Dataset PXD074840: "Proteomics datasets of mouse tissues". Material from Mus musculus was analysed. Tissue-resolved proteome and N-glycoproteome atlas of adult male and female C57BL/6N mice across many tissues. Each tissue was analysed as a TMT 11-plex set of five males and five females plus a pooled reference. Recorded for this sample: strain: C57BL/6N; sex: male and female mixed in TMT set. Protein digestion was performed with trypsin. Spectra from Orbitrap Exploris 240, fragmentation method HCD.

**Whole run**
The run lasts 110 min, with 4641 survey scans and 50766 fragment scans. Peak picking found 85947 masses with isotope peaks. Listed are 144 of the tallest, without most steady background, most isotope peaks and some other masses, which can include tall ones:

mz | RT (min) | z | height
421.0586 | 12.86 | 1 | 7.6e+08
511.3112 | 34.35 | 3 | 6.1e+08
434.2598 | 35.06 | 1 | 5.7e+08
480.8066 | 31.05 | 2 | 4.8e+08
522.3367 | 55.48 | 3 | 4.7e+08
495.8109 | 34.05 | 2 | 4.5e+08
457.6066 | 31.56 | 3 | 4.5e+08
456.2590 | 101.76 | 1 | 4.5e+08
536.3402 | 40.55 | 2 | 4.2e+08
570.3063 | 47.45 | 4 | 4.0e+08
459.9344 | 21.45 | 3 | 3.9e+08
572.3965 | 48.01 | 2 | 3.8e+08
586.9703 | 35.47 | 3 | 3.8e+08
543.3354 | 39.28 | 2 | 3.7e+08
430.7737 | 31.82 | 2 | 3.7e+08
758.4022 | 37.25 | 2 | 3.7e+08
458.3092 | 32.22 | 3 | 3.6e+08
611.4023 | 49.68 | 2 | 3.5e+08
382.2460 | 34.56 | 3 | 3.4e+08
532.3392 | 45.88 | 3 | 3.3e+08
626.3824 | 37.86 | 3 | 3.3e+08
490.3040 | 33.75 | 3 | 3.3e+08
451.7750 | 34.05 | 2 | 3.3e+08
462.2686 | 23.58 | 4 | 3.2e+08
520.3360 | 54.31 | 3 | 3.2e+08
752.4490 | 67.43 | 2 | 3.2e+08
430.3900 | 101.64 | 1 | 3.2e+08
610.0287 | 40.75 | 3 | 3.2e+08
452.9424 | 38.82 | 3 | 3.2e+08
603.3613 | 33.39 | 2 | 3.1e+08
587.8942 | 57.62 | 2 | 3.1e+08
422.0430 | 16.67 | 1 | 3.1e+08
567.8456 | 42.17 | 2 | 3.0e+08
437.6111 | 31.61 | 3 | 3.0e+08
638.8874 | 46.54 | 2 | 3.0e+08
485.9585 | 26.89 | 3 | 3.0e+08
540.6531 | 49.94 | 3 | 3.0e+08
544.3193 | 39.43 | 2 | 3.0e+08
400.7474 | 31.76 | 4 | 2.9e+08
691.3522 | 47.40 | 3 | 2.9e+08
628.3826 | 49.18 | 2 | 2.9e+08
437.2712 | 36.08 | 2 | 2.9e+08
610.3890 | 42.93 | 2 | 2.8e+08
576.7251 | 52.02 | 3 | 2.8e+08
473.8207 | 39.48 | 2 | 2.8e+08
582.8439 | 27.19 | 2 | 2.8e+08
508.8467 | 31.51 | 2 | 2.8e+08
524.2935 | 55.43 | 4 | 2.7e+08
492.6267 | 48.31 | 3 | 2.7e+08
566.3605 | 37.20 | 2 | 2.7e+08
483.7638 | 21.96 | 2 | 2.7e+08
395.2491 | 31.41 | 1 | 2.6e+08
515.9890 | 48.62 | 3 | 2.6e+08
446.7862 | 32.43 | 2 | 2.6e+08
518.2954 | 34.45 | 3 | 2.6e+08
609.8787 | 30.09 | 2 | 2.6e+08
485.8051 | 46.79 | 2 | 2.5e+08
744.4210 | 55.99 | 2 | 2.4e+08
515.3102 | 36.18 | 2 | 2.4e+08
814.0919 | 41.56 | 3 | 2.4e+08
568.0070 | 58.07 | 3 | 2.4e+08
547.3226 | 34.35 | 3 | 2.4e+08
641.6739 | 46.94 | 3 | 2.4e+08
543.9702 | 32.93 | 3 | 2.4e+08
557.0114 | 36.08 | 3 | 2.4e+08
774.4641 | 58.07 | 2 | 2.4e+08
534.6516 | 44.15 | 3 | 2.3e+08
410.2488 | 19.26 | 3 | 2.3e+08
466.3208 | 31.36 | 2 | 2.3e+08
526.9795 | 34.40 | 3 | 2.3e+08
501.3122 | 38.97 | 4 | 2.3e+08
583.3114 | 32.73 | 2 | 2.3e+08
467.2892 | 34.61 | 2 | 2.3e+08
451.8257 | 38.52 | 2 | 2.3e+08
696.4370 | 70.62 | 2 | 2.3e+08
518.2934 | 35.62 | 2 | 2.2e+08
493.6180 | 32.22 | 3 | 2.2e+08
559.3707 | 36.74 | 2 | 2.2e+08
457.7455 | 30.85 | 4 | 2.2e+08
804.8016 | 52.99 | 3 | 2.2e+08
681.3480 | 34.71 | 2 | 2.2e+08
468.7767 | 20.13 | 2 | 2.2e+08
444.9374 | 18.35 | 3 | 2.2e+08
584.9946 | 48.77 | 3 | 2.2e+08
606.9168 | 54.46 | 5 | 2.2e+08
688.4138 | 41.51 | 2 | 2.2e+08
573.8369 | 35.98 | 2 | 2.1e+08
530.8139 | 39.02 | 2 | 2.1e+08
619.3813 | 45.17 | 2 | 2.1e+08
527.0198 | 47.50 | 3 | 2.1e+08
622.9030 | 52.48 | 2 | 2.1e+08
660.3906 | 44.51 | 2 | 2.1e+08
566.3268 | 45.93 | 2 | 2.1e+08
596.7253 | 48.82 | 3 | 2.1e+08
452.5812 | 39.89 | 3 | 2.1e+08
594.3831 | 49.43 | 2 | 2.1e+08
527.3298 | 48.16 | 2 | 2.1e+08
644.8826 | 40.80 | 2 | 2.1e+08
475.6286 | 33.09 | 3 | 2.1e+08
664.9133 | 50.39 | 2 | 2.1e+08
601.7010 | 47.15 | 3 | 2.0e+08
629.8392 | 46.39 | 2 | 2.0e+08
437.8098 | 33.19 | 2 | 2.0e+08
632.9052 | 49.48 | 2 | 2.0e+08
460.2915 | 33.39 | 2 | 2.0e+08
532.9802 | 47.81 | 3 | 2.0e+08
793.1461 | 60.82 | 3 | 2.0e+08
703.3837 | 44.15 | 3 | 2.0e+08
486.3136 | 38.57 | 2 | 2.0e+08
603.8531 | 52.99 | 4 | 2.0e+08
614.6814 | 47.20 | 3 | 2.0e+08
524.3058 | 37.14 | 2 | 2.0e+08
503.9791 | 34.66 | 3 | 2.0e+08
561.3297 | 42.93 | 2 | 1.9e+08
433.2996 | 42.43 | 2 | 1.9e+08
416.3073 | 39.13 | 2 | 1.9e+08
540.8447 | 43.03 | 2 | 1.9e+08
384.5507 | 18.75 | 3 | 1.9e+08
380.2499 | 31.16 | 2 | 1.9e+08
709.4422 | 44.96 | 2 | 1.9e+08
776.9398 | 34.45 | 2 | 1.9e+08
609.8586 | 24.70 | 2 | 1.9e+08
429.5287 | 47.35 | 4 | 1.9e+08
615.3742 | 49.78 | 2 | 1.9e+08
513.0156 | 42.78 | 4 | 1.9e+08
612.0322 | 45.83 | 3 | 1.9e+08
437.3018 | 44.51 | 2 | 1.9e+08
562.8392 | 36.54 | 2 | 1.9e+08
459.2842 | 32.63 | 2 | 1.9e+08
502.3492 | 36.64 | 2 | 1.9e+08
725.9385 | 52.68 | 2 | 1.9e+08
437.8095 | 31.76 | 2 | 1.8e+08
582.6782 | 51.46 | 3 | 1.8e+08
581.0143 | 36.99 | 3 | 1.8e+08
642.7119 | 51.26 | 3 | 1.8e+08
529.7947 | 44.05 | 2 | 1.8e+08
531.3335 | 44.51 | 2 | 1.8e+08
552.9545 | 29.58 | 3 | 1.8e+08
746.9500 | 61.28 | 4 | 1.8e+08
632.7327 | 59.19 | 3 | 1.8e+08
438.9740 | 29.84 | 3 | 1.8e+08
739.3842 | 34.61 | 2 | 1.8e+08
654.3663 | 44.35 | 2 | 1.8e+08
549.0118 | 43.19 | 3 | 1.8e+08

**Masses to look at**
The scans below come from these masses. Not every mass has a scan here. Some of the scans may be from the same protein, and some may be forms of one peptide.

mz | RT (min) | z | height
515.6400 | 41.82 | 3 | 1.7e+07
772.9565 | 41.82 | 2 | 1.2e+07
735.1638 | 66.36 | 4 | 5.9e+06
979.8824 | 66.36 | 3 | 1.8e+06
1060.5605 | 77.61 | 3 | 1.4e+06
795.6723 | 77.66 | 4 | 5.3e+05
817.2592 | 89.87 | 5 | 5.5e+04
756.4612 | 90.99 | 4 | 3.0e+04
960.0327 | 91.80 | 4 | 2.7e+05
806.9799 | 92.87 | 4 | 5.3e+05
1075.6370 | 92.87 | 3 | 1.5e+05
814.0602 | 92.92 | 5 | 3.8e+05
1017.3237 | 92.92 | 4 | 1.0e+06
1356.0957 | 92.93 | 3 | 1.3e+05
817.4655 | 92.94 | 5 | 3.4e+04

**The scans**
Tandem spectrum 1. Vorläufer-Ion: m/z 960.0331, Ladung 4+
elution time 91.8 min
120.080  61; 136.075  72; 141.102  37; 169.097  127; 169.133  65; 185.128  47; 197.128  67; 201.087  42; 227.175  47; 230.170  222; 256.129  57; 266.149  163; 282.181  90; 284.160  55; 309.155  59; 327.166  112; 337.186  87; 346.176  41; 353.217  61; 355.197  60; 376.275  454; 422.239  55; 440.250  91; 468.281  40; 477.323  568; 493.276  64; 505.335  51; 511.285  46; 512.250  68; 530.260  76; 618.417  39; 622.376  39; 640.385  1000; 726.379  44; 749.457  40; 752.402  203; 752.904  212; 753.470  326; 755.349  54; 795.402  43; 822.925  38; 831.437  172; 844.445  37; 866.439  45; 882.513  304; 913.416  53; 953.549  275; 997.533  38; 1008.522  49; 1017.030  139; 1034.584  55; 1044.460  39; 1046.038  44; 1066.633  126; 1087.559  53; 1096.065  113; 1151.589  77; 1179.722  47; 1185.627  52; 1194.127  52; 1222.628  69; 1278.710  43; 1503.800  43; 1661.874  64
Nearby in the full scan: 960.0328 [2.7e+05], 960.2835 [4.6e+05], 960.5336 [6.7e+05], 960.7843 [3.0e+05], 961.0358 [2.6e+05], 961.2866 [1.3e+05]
Fragment matches: y(3) 640.385; y(2) 477.323; y(1) 376.275; y(4) 753.470; y(5) 882.513; y(6) 953.549; whole tag 230.170; b(14)++ 831.437; internal PVS-H2O 266.149; internal AP 169.097; y(7) 1066.633; b(19)++ 1096.065; b(4) 327.166; b(5) 440.250; internal PAL 282.181; internal PSPFT 530.260; imm Y 136.075; internal PV 197.128; internal PV-CO 169.133; b(14) 1661.874; b(6)-H2O 493.276; imm F 120.080; internal APAL 353.217; internal PVSA 355.197; b(4)-H2O 309.155; b(3) 256.129; b(5)-H2O 422.239; internal PVS 284.160; b(10) 913.416; b(19)-NH3++ 1087.559; b(21)++ 1194.127; internal FK(tmt) 505.335; internal AL 185.128; internal LL 227.175; y(8) 1179.722; b(6) 511.285; internal AE 201.087; internal PFT 346.176; internal MIFK(tmt) 749.457; internal PVSAL 468.281; b(11) 1044.460; internal IFK(tmt) 618.417; y(3)-H2O 622.376; b(14)-NH3++ 822.925; internal AP-CO 141.102
Proposed peptide: SAPALAC(cam)GNAMIFK(tmt)PSPFTPVSALLLAEIYTK(tmt)
Estimated probability: 0.99
From: 4-trimethylaminobutyraldehyde dehydrogenase (Aldh9a1, Q9JLJ2)

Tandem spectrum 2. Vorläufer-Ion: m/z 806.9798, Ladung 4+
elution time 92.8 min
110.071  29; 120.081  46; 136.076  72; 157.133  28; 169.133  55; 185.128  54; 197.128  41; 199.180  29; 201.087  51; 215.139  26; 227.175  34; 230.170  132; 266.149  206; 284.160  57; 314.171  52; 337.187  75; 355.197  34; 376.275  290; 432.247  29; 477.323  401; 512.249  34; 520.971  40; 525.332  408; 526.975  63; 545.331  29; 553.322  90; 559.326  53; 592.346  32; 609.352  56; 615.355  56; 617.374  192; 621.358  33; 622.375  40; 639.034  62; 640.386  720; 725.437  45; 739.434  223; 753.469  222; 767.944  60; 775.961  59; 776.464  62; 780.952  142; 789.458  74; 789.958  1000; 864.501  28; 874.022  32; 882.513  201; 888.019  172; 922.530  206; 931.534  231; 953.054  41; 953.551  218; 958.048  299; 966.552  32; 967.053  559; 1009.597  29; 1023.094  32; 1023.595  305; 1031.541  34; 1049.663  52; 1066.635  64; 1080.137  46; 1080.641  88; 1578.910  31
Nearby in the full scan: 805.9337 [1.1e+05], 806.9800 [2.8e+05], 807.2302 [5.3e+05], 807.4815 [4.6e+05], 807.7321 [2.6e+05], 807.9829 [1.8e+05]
Against scan 1, the neutral mass is about 612.21 Da lighter. Recurring here: scan 1's y(1), y(2), y(3), y(4), y(5), y(6) and y(7). Shifted by that mass, divided by the ion's charge: scan 1's b(11) to 432.247 (b(2) here), b(14) to 1049.663 (b(5) here), b(14)++ to 525.332 (b(5)++ here), b(19)++ to 789.958 (b(10)++ here), b(21)++ to 888.019 (b(12)++ here).
Fragment matches: b(10)++ 789.958; y(3) 640.386; b(14)++ 967.053; b(5)++ 525.332; y(2) 477.323; b(15)++ 1023.595; b(14)-H2O++ 958.048; y(1) 376.275; b(13)++ 931.534; b(9)++ 739.434; y(4) 753.469; y(6) 953.551; b(13)-H2O++ 922.530; internal PVS-H2O 266.149; y(5) 882.513; b(7)++ 617.374; b(12)++ 888.019; b(10)-H2O++ 780.952; whole tag 230.170; b(16)++ iso1 1080.641; imm Y 136.076; y(7) 1066.635; internal PVS 284.160; internal PV-CO 169.133; internal AL 185.128; internal LAE 314.171; b(5) 1049.663; internal AE 201.087; b(16)++ 1080.137; imm F 120.081; internal PV 197.128; y(3)-H2O 622.375; internal LL 227.175; internal PVSA 355.197; b(10) 1578.910; b(2) 432.247; internal LL-CO 199.180; b(3) 545.331; y(5)-H2O 864.501; internal AL-CO 157.133
Proposed peptide: (tmt)-AMIFK(tmt)PSPFTPVSALLLAEIYTK(tmt)
Estimated probability: 0.99
From: 4-trimethylaminobutyraldehyde dehydrogenase (Aldh9a1, Q9JLJ2)

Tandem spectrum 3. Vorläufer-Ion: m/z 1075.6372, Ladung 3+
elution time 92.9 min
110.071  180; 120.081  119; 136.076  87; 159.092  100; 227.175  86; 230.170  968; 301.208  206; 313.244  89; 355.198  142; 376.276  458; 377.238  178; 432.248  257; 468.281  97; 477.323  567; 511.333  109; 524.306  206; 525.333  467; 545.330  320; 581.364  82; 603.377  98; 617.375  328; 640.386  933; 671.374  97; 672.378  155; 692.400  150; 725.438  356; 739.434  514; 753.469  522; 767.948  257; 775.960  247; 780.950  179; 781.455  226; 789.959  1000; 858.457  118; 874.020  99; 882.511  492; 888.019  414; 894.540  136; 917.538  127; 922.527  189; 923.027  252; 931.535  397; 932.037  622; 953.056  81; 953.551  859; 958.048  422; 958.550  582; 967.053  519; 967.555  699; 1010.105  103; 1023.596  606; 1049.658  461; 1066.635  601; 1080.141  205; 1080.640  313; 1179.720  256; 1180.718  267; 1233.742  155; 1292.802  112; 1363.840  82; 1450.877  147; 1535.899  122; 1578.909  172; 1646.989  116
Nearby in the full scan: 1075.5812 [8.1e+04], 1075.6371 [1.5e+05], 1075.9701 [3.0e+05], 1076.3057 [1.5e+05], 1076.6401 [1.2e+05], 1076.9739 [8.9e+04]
The same neutral mass as scan 2, in a different charge state and at about the same time. Recurring here: that scan's b(16)++, y(1), y(2), y(3), y(4), y(5), y(6) and y(7).
Fragment matches: b(10)++ 789.959; whole tag 230.170; y(3) 640.386; y(6) 953.551; b(14)++ iso1 967.555; b(13)++ iso1 932.037; b(15)++ 1023.596; y(7) 1066.635; b(14)-NH3++ 958.550; y(2) 477.323; y(4) 753.469; b(14)++ 967.053; b(9)++ 739.434; y(5) 882.511; b(5)++ 525.333; b(5) 1049.658; y(1) 376.276; b(14)-H2O++ 958.048; b(12)++ 888.019; b(13)++ 931.535; b(7)++ 617.375; b(3) 545.330; b(16)++ iso1 1080.640; y(8) iso1 1180.718; b(2) 432.248; y(8) 1179.720; b(13)-NH3++ 923.027; b(10)-H2O++ iso1 781.455; b(1) 301.208; b(16)++ 1080.141; b(13)-H2O++ 922.527; b(10)-H2O++ 780.950; y(4)++ 377.238; b(10) 1578.909; b(7) 1233.742; b(4) 692.400; y(11) 1450.877; internal PVSA 355.198; imm F 120.081; y(13) 1646.989; y(9) 1292.802; internal PVSAL 468.281; imm Y 136.076; internal LL 227.175; y(10) 1363.840; internal PVSALL 581.364
Proposed peptide: (tmt)-AMIFK(tmt)PSPFTPVSALLLAEIYTK(tmt)
Estimated probability: 0.99
From: 4-trimethylaminobutyraldehyde dehydrogenase (Aldh9a1, Q9JLJ2)

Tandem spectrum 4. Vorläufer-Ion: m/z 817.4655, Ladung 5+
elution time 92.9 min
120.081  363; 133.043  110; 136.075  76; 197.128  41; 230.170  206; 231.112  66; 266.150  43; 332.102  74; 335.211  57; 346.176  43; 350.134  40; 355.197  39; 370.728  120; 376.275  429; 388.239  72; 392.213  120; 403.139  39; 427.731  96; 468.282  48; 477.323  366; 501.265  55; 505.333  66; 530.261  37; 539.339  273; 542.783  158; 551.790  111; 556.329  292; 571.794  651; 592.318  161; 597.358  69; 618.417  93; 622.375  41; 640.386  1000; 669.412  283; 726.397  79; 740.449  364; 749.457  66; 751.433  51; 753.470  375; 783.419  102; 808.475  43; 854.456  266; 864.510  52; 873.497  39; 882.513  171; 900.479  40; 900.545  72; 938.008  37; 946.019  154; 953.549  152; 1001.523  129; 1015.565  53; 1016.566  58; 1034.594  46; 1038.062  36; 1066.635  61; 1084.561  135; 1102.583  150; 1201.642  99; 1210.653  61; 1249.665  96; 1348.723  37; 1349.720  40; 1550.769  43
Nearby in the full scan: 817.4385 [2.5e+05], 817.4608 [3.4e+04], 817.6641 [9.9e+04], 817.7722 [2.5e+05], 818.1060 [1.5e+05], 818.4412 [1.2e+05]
Fragment matches: y(3) 640.386; y(1) 376.275; y(4) 753.470; y(2) 477.323; b(6) 740.449; imm F 120.081; b(4) 556.329; b(5) 669.412; whole tag 230.170; y(5) 882.513; b(14)++ 946.019; y(6) 953.549; imm C(cam) 133.043; b(19)-H2O++ 1201.642; internal IFK(tmt) 618.417; imm Y 136.075; internal C(cam)GN 332.102; b(2) 388.239; internal P(ox)VSALL 597.358; internal MIFK(tmt) 749.457; internal FK(tmt) 505.333; b(19)++ 1210.653; y(7) 1066.635; internal PFT 346.176; y(3)-H2O 622.375; b(7) 900.479; internal AC(cam)GN 403.139; internal PSPFT 530.261; b(16)++ 1038.062
Proposed peptide: (tmt)-SAPALAC(cam)GNAMIFK(tmt)PSPFTP(ox)VSALLLAEIYTK(tmt) isolated at M+1
Estimated probability: 0.65
Not ruled out: (tmt)-SAPALAC(cam)GNAMIFK(tmt)PSP(ox)FTPVSALLLAEIYTK(tmt) isolated at M+1 (confidence 0.15); (tmt)-SAPALAC(cam)GNAM(ox)IFK(tmt)PSPFTPVSALLLAEIYTK(tmt) isolated at M+1 (confidence 0.05); other (confidence 0.15)
Same sequence; the site is what is uncertain.
From: 4-trimethylaminobutyraldehyde dehydrogenase (Aldh9a1, Q9JLJ2)

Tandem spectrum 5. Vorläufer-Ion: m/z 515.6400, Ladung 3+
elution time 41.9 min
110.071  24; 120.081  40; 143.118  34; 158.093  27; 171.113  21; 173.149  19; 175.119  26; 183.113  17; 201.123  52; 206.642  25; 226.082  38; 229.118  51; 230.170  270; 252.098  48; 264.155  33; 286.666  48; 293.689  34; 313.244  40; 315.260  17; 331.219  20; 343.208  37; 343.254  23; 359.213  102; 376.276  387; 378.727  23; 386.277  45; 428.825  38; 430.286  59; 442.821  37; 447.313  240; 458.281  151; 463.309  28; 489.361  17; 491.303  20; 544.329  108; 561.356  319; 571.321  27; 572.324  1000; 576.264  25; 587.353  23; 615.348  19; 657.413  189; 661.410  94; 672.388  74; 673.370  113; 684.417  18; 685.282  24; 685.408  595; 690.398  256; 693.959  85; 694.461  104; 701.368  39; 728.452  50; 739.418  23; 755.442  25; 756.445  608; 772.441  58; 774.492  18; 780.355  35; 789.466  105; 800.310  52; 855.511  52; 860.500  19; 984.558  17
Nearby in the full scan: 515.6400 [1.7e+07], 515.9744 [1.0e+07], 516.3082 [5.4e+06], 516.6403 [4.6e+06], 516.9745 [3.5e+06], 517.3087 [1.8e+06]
Fragment matches: b(3) 572.324; b(5) 756.445; b(4) 685.408; y(1) 376.276; y(3) 561.356; whole tag 230.170; y(4) 690.398; y(2) 447.313; a(4) 657.413; b(2) 458.281; y(4)-NH3 673.370; y(5) 789.466; b(1) 359.213; y(4)-H2O 672.388; a(2) 430.286; y(5)-NH3 772.441; b(6) 855.511; internal VE-CO 201.123; internal VE 229.118; a(5) 728.452; internal AV-CO 143.118; b(5)-NH3 739.418; internal AV 171.113; a(1) 331.219; y(6) 860.500; b(7) 984.558
Proposed peptide: (tmt)-EVNLAVENAK(tmt)
Estimated probability: 0.99
From: 4-trimethylaminobutyraldehyde dehydrogenase (Aldh9a1, Q9JLJ2)

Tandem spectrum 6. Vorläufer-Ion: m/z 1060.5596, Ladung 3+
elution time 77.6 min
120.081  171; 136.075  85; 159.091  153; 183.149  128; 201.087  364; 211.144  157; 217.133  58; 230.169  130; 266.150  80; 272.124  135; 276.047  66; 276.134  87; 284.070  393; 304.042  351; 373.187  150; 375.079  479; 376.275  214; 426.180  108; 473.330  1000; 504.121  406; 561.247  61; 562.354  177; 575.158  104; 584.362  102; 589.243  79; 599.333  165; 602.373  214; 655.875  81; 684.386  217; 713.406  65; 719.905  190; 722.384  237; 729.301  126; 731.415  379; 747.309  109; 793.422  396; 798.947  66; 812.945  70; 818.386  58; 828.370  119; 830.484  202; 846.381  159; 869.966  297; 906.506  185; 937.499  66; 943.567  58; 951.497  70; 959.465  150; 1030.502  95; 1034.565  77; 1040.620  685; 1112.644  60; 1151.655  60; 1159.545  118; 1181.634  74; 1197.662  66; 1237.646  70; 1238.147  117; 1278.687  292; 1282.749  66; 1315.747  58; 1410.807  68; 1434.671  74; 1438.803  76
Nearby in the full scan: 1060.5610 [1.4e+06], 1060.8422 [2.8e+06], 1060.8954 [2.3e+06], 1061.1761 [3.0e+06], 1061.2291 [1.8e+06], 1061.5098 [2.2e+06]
Fragment matches: y(4) 793.422; b(14)++ 869.966; y(8) 1278.687; y(3) 722.384; b(11)++ 684.386; y(1) 376.275; b(12)++ 719.905; y(5) 906.506; y(2) 562.354; imm F 120.081; b(9)++ 599.333; imm W 159.091; internal PFQ 373.187; whole tag 230.169; imm Y 136.075; b(10)++ 655.875; y(6) 1034.565; b(12) 1438.803; y(7) 1181.634; b(13)++ 812.945; b(15)++ 951.497; a(12) 1410.807; b(9) 1197.662; internal WNYP 561.247
Proposed peptide: (tmt)-REPLGVC(cam)VGIGAWNYPFQIAC(cam)WK(tmt)
Estimated probability: 0.99
From: 4-trimethylaminobutyraldehyde dehydrogenase (Aldh9a1, Q9JLJ2)

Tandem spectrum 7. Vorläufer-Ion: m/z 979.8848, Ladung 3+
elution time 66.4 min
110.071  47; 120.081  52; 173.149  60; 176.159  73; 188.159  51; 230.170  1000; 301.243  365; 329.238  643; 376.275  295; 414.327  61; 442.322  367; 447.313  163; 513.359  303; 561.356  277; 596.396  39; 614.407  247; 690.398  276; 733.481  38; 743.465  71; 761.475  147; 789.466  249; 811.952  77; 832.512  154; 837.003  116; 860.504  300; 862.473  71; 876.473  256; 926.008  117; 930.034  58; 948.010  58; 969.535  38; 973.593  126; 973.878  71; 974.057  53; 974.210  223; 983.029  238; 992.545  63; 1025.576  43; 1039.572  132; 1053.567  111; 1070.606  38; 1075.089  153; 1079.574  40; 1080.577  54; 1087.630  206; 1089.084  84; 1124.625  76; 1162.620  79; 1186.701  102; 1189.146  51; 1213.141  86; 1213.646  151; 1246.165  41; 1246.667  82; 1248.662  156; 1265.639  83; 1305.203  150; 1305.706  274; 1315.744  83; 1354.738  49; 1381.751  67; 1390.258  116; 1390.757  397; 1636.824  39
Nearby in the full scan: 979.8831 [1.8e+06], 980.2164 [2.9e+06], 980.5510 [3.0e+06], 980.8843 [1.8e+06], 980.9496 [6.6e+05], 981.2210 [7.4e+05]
Relative to scan 5, the neutral mass is about 1392.73 Da heavier. Shared peaks include that scan's y(1), y(2), y(3), y(4), y(5) and y(6).
Fragment matches: whole tag 230.170; b(1) 329.238; b(2) 442.322; a(1) 301.243; b(3) 513.359; y(6) 860.504; y(1) 376.275; y(3) 561.356; y(4) 690.398; y(20)++ iso1 1305.706; b(12)++ 876.473; y(5) 789.466; b(4) 614.407; b(14)++ 983.029; prec-NH3+++ 974.210; y(8) 1087.630; y(2) 447.313; y(19)++ 1248.662; b(6) 832.512; b(16)++ 1075.089; y(18)++ iso1 1213.646; y(20)++ 1305.203; b(5) 761.475; b(15)++ 1039.572; y(7) 973.593; b(13)++ 926.008; y(11)++ 837.003; y(15)++ 1053.567; y(9) 1186.701; y(18)++ 1213.141; y(16)++ 1089.084; y(10) 1315.744; b(10) 1265.639; b(19)++ iso1 1246.667; y(17)++ 1162.620; b(11)++ 811.952; b(17)++ 1124.625; b(5)-H2O 743.465; prec-H2O+++ 973.878; b(7) 992.545; a(2) 414.327; y(13)++ 930.034; y(16)-NH3++ 1080.577; imm F 120.081; b(18)++ 1189.146; b(19)++ 1246.165; b(8) 1079.574; b(4)-H2O 596.396; y(8)-NH3 1070.606; a(5) 733.481
Proposed peptide: (tmt)-VIATFAC(cam)SGEK(tmt)EVNLAVENAK(tmt)
Estimated probability: 0.99
From: 4-trimethylaminobutyraldehyde dehydrogenase (Aldh9a1, Q9JLJ2)

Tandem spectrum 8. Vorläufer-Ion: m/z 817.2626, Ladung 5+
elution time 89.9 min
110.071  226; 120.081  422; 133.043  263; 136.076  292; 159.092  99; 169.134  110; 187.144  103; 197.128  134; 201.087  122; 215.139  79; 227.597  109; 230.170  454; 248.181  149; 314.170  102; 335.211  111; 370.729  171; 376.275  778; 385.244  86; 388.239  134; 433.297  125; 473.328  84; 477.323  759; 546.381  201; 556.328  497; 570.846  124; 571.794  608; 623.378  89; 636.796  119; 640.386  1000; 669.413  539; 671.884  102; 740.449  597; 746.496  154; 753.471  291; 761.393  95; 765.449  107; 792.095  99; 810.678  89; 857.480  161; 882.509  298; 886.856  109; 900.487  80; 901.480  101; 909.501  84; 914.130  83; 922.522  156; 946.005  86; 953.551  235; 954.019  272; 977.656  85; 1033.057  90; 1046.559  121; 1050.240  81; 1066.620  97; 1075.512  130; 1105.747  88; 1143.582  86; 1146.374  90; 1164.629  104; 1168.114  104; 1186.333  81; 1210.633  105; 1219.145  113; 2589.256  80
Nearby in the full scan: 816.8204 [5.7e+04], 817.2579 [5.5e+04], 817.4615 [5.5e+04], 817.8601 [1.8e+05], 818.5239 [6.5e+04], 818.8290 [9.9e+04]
Compared with scan 1, this peptide measures about 245.17 Da heavier. Recurring here: that scan's y(1), y(2), y(3), y(4), y(5) and y(6). Shifted by that mass, divided by the ion's charge: that scan's b(14)++ to 954.019.
Fragment matches: y(3) 640.386; y(1) 376.275; y(2) 477.323; b(6) 740.449; b(5) 669.413; b(4) 556.328; whole tag 230.170; imm F 120.081; y(5) 882.509; imm Y 136.076; y(4) 753.471; b(14)++ 954.019; imm C(cam) 133.043; y(6) 953.551; internal PV 197.128; b(2) 388.239; internal AE 201.087; internal PV-CO 169.134; internal M(ox)IFK(tmt) 765.449; b(18)++ 1168.114; internal LAE 314.170; internal SALL 385.244; b(7) 900.487
Proposed peptide: (tmt)-SAPALAC(cam)GNAM(ox)IFK(tmt)PSPFTPVSALLLAEIYTK(tmt)
Estimated probability: 0.90
From: 4-trimethylaminobutyraldehyde dehydrogenase (Aldh9a1, Q9JLJ2)

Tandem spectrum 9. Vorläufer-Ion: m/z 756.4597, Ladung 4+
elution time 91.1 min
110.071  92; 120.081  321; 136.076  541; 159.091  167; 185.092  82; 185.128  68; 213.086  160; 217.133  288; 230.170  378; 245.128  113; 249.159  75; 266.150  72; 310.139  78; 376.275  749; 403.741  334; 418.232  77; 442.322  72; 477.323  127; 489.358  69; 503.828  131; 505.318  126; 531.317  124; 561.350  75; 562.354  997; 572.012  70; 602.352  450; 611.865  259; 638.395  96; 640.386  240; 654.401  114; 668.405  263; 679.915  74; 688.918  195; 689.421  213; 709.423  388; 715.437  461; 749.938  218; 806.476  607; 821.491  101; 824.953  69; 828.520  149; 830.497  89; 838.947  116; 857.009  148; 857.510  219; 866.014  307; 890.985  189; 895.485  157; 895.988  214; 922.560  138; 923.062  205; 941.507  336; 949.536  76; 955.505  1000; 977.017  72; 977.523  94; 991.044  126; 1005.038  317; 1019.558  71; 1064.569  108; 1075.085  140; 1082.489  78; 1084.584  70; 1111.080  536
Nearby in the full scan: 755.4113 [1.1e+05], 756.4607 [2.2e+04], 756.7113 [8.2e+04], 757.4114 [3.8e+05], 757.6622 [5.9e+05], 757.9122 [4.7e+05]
Against scan 3, the neutral mass is about 202.08 Da lighter. Shared peaks include scan 3's y(1), y(2) and y(3). Moved by the same mass, divided by the ion's charge: scan 3's b(9)++ to 638.395 (b(7)++ here), b(10)++ to 688.918 (b(8)++ here), b(13)++ to 830.497 (b(11)++ here), b(14)++ to 866.014 (b(12)++ here), b(15)++ to 922.560 (b(13)++ here).
Fragment matches: y(1) 376.275; imm Y 136.076; whole tag 230.170; imm F 120.081; b(12)++ 866.014; y(3) 640.386; b(12)-H2O++ iso1 857.510; internal FK(tmt)PS 689.421; b(13)++ iso1 923.062; b(8)++ 688.918; b(12)-H2O++ 857.009; b(13)++ 922.560; y(2) 477.323; b(11)-H2O++ 821.491; b(7)++ 638.395; b(11)++ 830.497; b(8)-H2O++ 679.915
Proposed peptide: (tmt)-IFK(tmt)PSPFTPVSALLLAEIYTK(tmt)
Estimated probability: 0.90
From: 4-trimethylaminobutyraldehyde dehydrogenase (Aldh9a1, Q9JLJ2)

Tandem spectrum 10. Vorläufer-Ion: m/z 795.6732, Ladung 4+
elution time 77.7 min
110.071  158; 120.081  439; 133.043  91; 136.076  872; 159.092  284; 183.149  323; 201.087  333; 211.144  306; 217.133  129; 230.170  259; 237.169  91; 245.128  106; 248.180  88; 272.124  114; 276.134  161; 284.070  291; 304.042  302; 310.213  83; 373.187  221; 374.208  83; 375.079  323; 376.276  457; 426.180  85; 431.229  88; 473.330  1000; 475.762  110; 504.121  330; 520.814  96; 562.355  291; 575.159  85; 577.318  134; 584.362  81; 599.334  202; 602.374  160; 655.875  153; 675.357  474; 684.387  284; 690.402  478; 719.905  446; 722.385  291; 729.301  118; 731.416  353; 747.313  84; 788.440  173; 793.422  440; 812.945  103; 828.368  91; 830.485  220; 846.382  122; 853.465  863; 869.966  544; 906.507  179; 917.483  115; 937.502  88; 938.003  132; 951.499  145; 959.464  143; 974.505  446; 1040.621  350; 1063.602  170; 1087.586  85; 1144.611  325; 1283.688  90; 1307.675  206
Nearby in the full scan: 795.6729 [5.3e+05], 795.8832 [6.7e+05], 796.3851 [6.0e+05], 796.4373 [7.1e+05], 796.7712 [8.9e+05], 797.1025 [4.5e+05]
The same neutral mass as scan 6, in a different charge state and at about the same time. The peaks in common include scan 6's b(13)++, b(14)++, b(15)++, y(1), y(2), y(3), y(4) and y(5).
Fragment matches: imm Y 136.076; b(14)++ 869.966; y(1) 376.276; b(12)++ 719.905; y(4) 793.422; imm F 120.081; y(2) 562.355; y(3) 722.385; imm W 159.092; b(11)++ 684.387; whole tag 230.170; internal PFQ 373.187; b(9)++ 599.334; y(5) 906.507; b(10)++ 655.875; b(15)++ 951.499; b(13)++ 812.945; imm C(cam) 133.043
Proposed peptide: (tmt)-REPLGVC(cam)VGIGAWNYPFQIAC(cam)WK(tmt)
Estimated probability: 0.99
From: 4-trimethylaminobutyraldehyde dehydrogenase (Aldh9a1, Q9JLJ2)

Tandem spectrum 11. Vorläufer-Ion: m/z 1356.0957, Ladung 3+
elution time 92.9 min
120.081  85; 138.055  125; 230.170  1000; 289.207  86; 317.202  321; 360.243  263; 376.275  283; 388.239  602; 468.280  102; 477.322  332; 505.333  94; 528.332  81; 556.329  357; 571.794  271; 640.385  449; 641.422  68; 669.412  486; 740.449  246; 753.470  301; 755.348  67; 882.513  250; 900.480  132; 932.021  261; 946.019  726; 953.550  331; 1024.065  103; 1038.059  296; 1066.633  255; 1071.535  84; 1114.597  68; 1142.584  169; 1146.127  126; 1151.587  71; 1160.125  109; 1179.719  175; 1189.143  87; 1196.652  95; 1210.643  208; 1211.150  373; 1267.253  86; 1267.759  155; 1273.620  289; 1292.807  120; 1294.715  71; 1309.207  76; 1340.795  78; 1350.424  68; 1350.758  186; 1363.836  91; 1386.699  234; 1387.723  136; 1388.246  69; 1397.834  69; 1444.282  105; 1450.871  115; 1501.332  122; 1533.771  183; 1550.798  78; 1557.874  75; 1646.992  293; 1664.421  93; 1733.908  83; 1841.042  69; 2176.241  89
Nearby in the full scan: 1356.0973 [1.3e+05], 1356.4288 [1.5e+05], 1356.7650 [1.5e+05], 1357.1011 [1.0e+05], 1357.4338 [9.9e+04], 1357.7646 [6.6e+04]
Relative to scan 1, this peptide measures about 229.16 Da heavier. Recurring here: scan 1's y(1), y(2), y(3), y(4), y(5), y(6), y(7) and y(8). Moved by the same mass: scan 1's b(4) to 556.329, b(5) to 669.412, b(6) to 740.449, b(10) to 1142.584, b(11) to 1273.620.
Fragment matches: whole tag 230.170; b(14)++ 946.019; b(2) 388.239; b(5) 669.412; y(3) 640.385; b(19)++ iso1 1211.150; b(4) 556.329; y(2) 477.322; y(6) 953.550; b(1) 317.202; y(4) 753.470; b(16)++ 1038.059; y(13) 1646.992; b(11) 1273.620; y(1) 376.275; a(2) 360.243; y(7) 1066.633; y(5) 882.513; b(6) 740.449; b(12) 1386.699; b(19)++ 1210.643; prec-NH3+++ iso1 1350.758; b(13) 1533.771; y(8) 1179.719; b(10) 1142.584; y(19)++ iso1 1267.759; b(7) 900.480; y(9) 1292.807; y(11) 1450.871; b(18)++ 1160.125; b(24)++ 1444.282; internal PVSAL 468.280; internal FK(tmt) 505.333; y(10) 1363.836; y(18) 2176.241; a(1) 289.207; y(19)++ 1267.253; imm F 120.081; b(9) 1071.535; a(4) 528.332; y(20)++ 1340.795; prec-NH3+++ 1350.424; a(5) 641.422
Proposed peptide: (tmt)-SAPALAC(cam)GNAMIFK(tmt)PSPFTPVSALLLAEIYTK(tmt)
Estimated probability: 0.99
From: 4-trimethylaminobutyraldehyde dehydrogenase (Aldh9a1, Q9JLJ2)

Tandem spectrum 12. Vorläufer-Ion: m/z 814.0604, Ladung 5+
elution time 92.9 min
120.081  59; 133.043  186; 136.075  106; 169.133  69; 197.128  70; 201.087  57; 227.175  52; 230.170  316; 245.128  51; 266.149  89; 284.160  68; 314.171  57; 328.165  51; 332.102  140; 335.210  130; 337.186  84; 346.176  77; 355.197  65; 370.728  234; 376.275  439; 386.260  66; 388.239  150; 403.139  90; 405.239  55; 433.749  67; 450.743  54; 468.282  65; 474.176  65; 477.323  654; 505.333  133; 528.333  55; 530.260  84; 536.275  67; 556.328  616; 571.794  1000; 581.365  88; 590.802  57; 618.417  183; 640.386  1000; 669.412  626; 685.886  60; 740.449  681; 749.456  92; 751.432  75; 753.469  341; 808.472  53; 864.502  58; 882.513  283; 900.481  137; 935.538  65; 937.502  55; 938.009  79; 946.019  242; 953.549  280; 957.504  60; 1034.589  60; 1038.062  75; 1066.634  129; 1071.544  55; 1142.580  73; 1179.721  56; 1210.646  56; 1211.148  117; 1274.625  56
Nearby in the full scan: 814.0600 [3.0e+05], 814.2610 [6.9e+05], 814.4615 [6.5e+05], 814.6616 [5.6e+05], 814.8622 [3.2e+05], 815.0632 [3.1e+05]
Same neutral mass as scan 11, at another charge and at about the same time. Recurring here: that scan's y(1), y(2), y(3), y(4), y(5), y(6), y(7) and y(8).
Fragment matches: y(3) 640.386; b(6) 740.449; y(2) 477.323; b(5) 669.412; b(4) 556.328; y(1) 376.275; y(4) 753.469; whole tag 230.170; y(5) 882.513; y(6) 953.549; b(14)++ 946.019; imm C(cam) 133.043; internal IFK(tmt) 618.417; b(2) 388.239; internal C(cam)GN 332.102; b(7) 900.481; internal FK(tmt) 505.333; y(7) 1066.634; b(19)++ iso1 1211.148; imm Y 136.075; internal MIFK(tmt) 749.456; internal AC(cam)GN 403.139; internal PVS-H2O 266.149; internal PVSALL 581.365; internal PSPFT 530.260; b(14)-NH3++ iso1 938.009; internal PFT 346.176; b(16)++ 1038.062; b(10) 1142.580; internal PV 197.128; internal PV-CO 169.133; internal PVS 284.160; internal PVSA 355.197; y(6)-H2O 935.538; internal PVSAL 468.282; b(8) 957.504; imm F 120.081; y(5)-H2O 864.502; internal LAE 314.171; internal AE 201.087; y(8) 1179.721; b(19)++ 1210.646; a(4) 528.333; b(9) 1071.544; b(14)-NH3++ 937.502; internal LL 227.175; internal PF 245.128; internal PFT-H2O 328.165
Proposed peptide: (tmt)-SAPALAC(cam)GNAMIFK(tmt)PSPFTPVSALLLAEIYTK(tmt)
Estimated probability: 0.99
From: 4-trimethylaminobutyraldehyde dehydrogenase (Aldh9a1, Q9JLJ2)

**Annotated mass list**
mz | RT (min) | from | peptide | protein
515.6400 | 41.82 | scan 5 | (tmt)-EVNLAVENAK(tmt) | Aldh9a1
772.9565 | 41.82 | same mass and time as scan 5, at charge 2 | (tmt)-EVNLAVENAK(tmt) | Aldh9a1
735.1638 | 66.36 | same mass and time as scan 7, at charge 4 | (tmt)-VIATFAC(cam)SGEK(tmt)EVNLAVENAK(tmt) | Aldh9a1
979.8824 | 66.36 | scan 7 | (tmt)-VIATFAC(cam)SGEK(tmt)EVNLAVENAK(tmt) | Aldh9a1
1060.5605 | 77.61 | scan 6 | (tmt)-REPLGVC(cam)VGIGAWNYPFQIAC(cam)WK(tmt) | Aldh9a1
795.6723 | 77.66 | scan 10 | (tmt)-REPLGVC(cam)VGIGAWNYPFQIAC(cam)WK(tmt) | Aldh9a1
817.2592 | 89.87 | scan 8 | (tmt)-SAPALAC(cam)GNAM(ox)IFK(tmt)PSPFTPVSALLLAEIYTK(tmt) | Aldh9a1
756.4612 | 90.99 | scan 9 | (tmt)-IFK(tmt)PSPFTPVSALLLAEIYTK(tmt) | Aldh9a1
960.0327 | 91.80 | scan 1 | SAPALAC(cam)GNAMIFK(tmt)PSPFTPVSALLLAEIYTK(tmt) | Aldh9a1
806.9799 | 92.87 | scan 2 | (tmt)-AMIFK(tmt)PSPFTPVSALLLAEIYTK(tmt) | Aldh9a1
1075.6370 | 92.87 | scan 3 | (tmt)-AMIFK(tmt)PSPFTPVSALLLAEIYTK(tmt) | Aldh9a1
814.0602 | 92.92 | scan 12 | (tmt)-SAPALAC(cam)GNAMIFK(tmt)PSPFTPVSALLLAEIYTK(tmt) | Aldh9a1
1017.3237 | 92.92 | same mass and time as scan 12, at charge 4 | (tmt)-SAPALAC(cam)GNAMIFK(tmt)PSPFTPVSALLLAEIYTK(tmt) | Aldh9a1
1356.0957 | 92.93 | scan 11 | (tmt)-SAPALAC(cam)GNAMIFK(tmt)PSPFTPVSALLLAEIYTK(tmt) | Aldh9a1
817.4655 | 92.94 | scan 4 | (tmt)-SAPALAC(cam)GNAMIFK(tmt)PSPFTP(ox)VSALLLAEIYTK(tmt) isolated at M+1 (site uncertain) | Aldh9a1

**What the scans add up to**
- Scans 1, 2, 3, 4, 5, 6, 7, 8, 9, 10, 11 and 12: 6 peptides of 4-trimethylaminobutyraldehyde dehydrogenase (Aldh9a1, Q9JLJ2). These scans cover residues 39-59 and 144-198 of its 494 residues.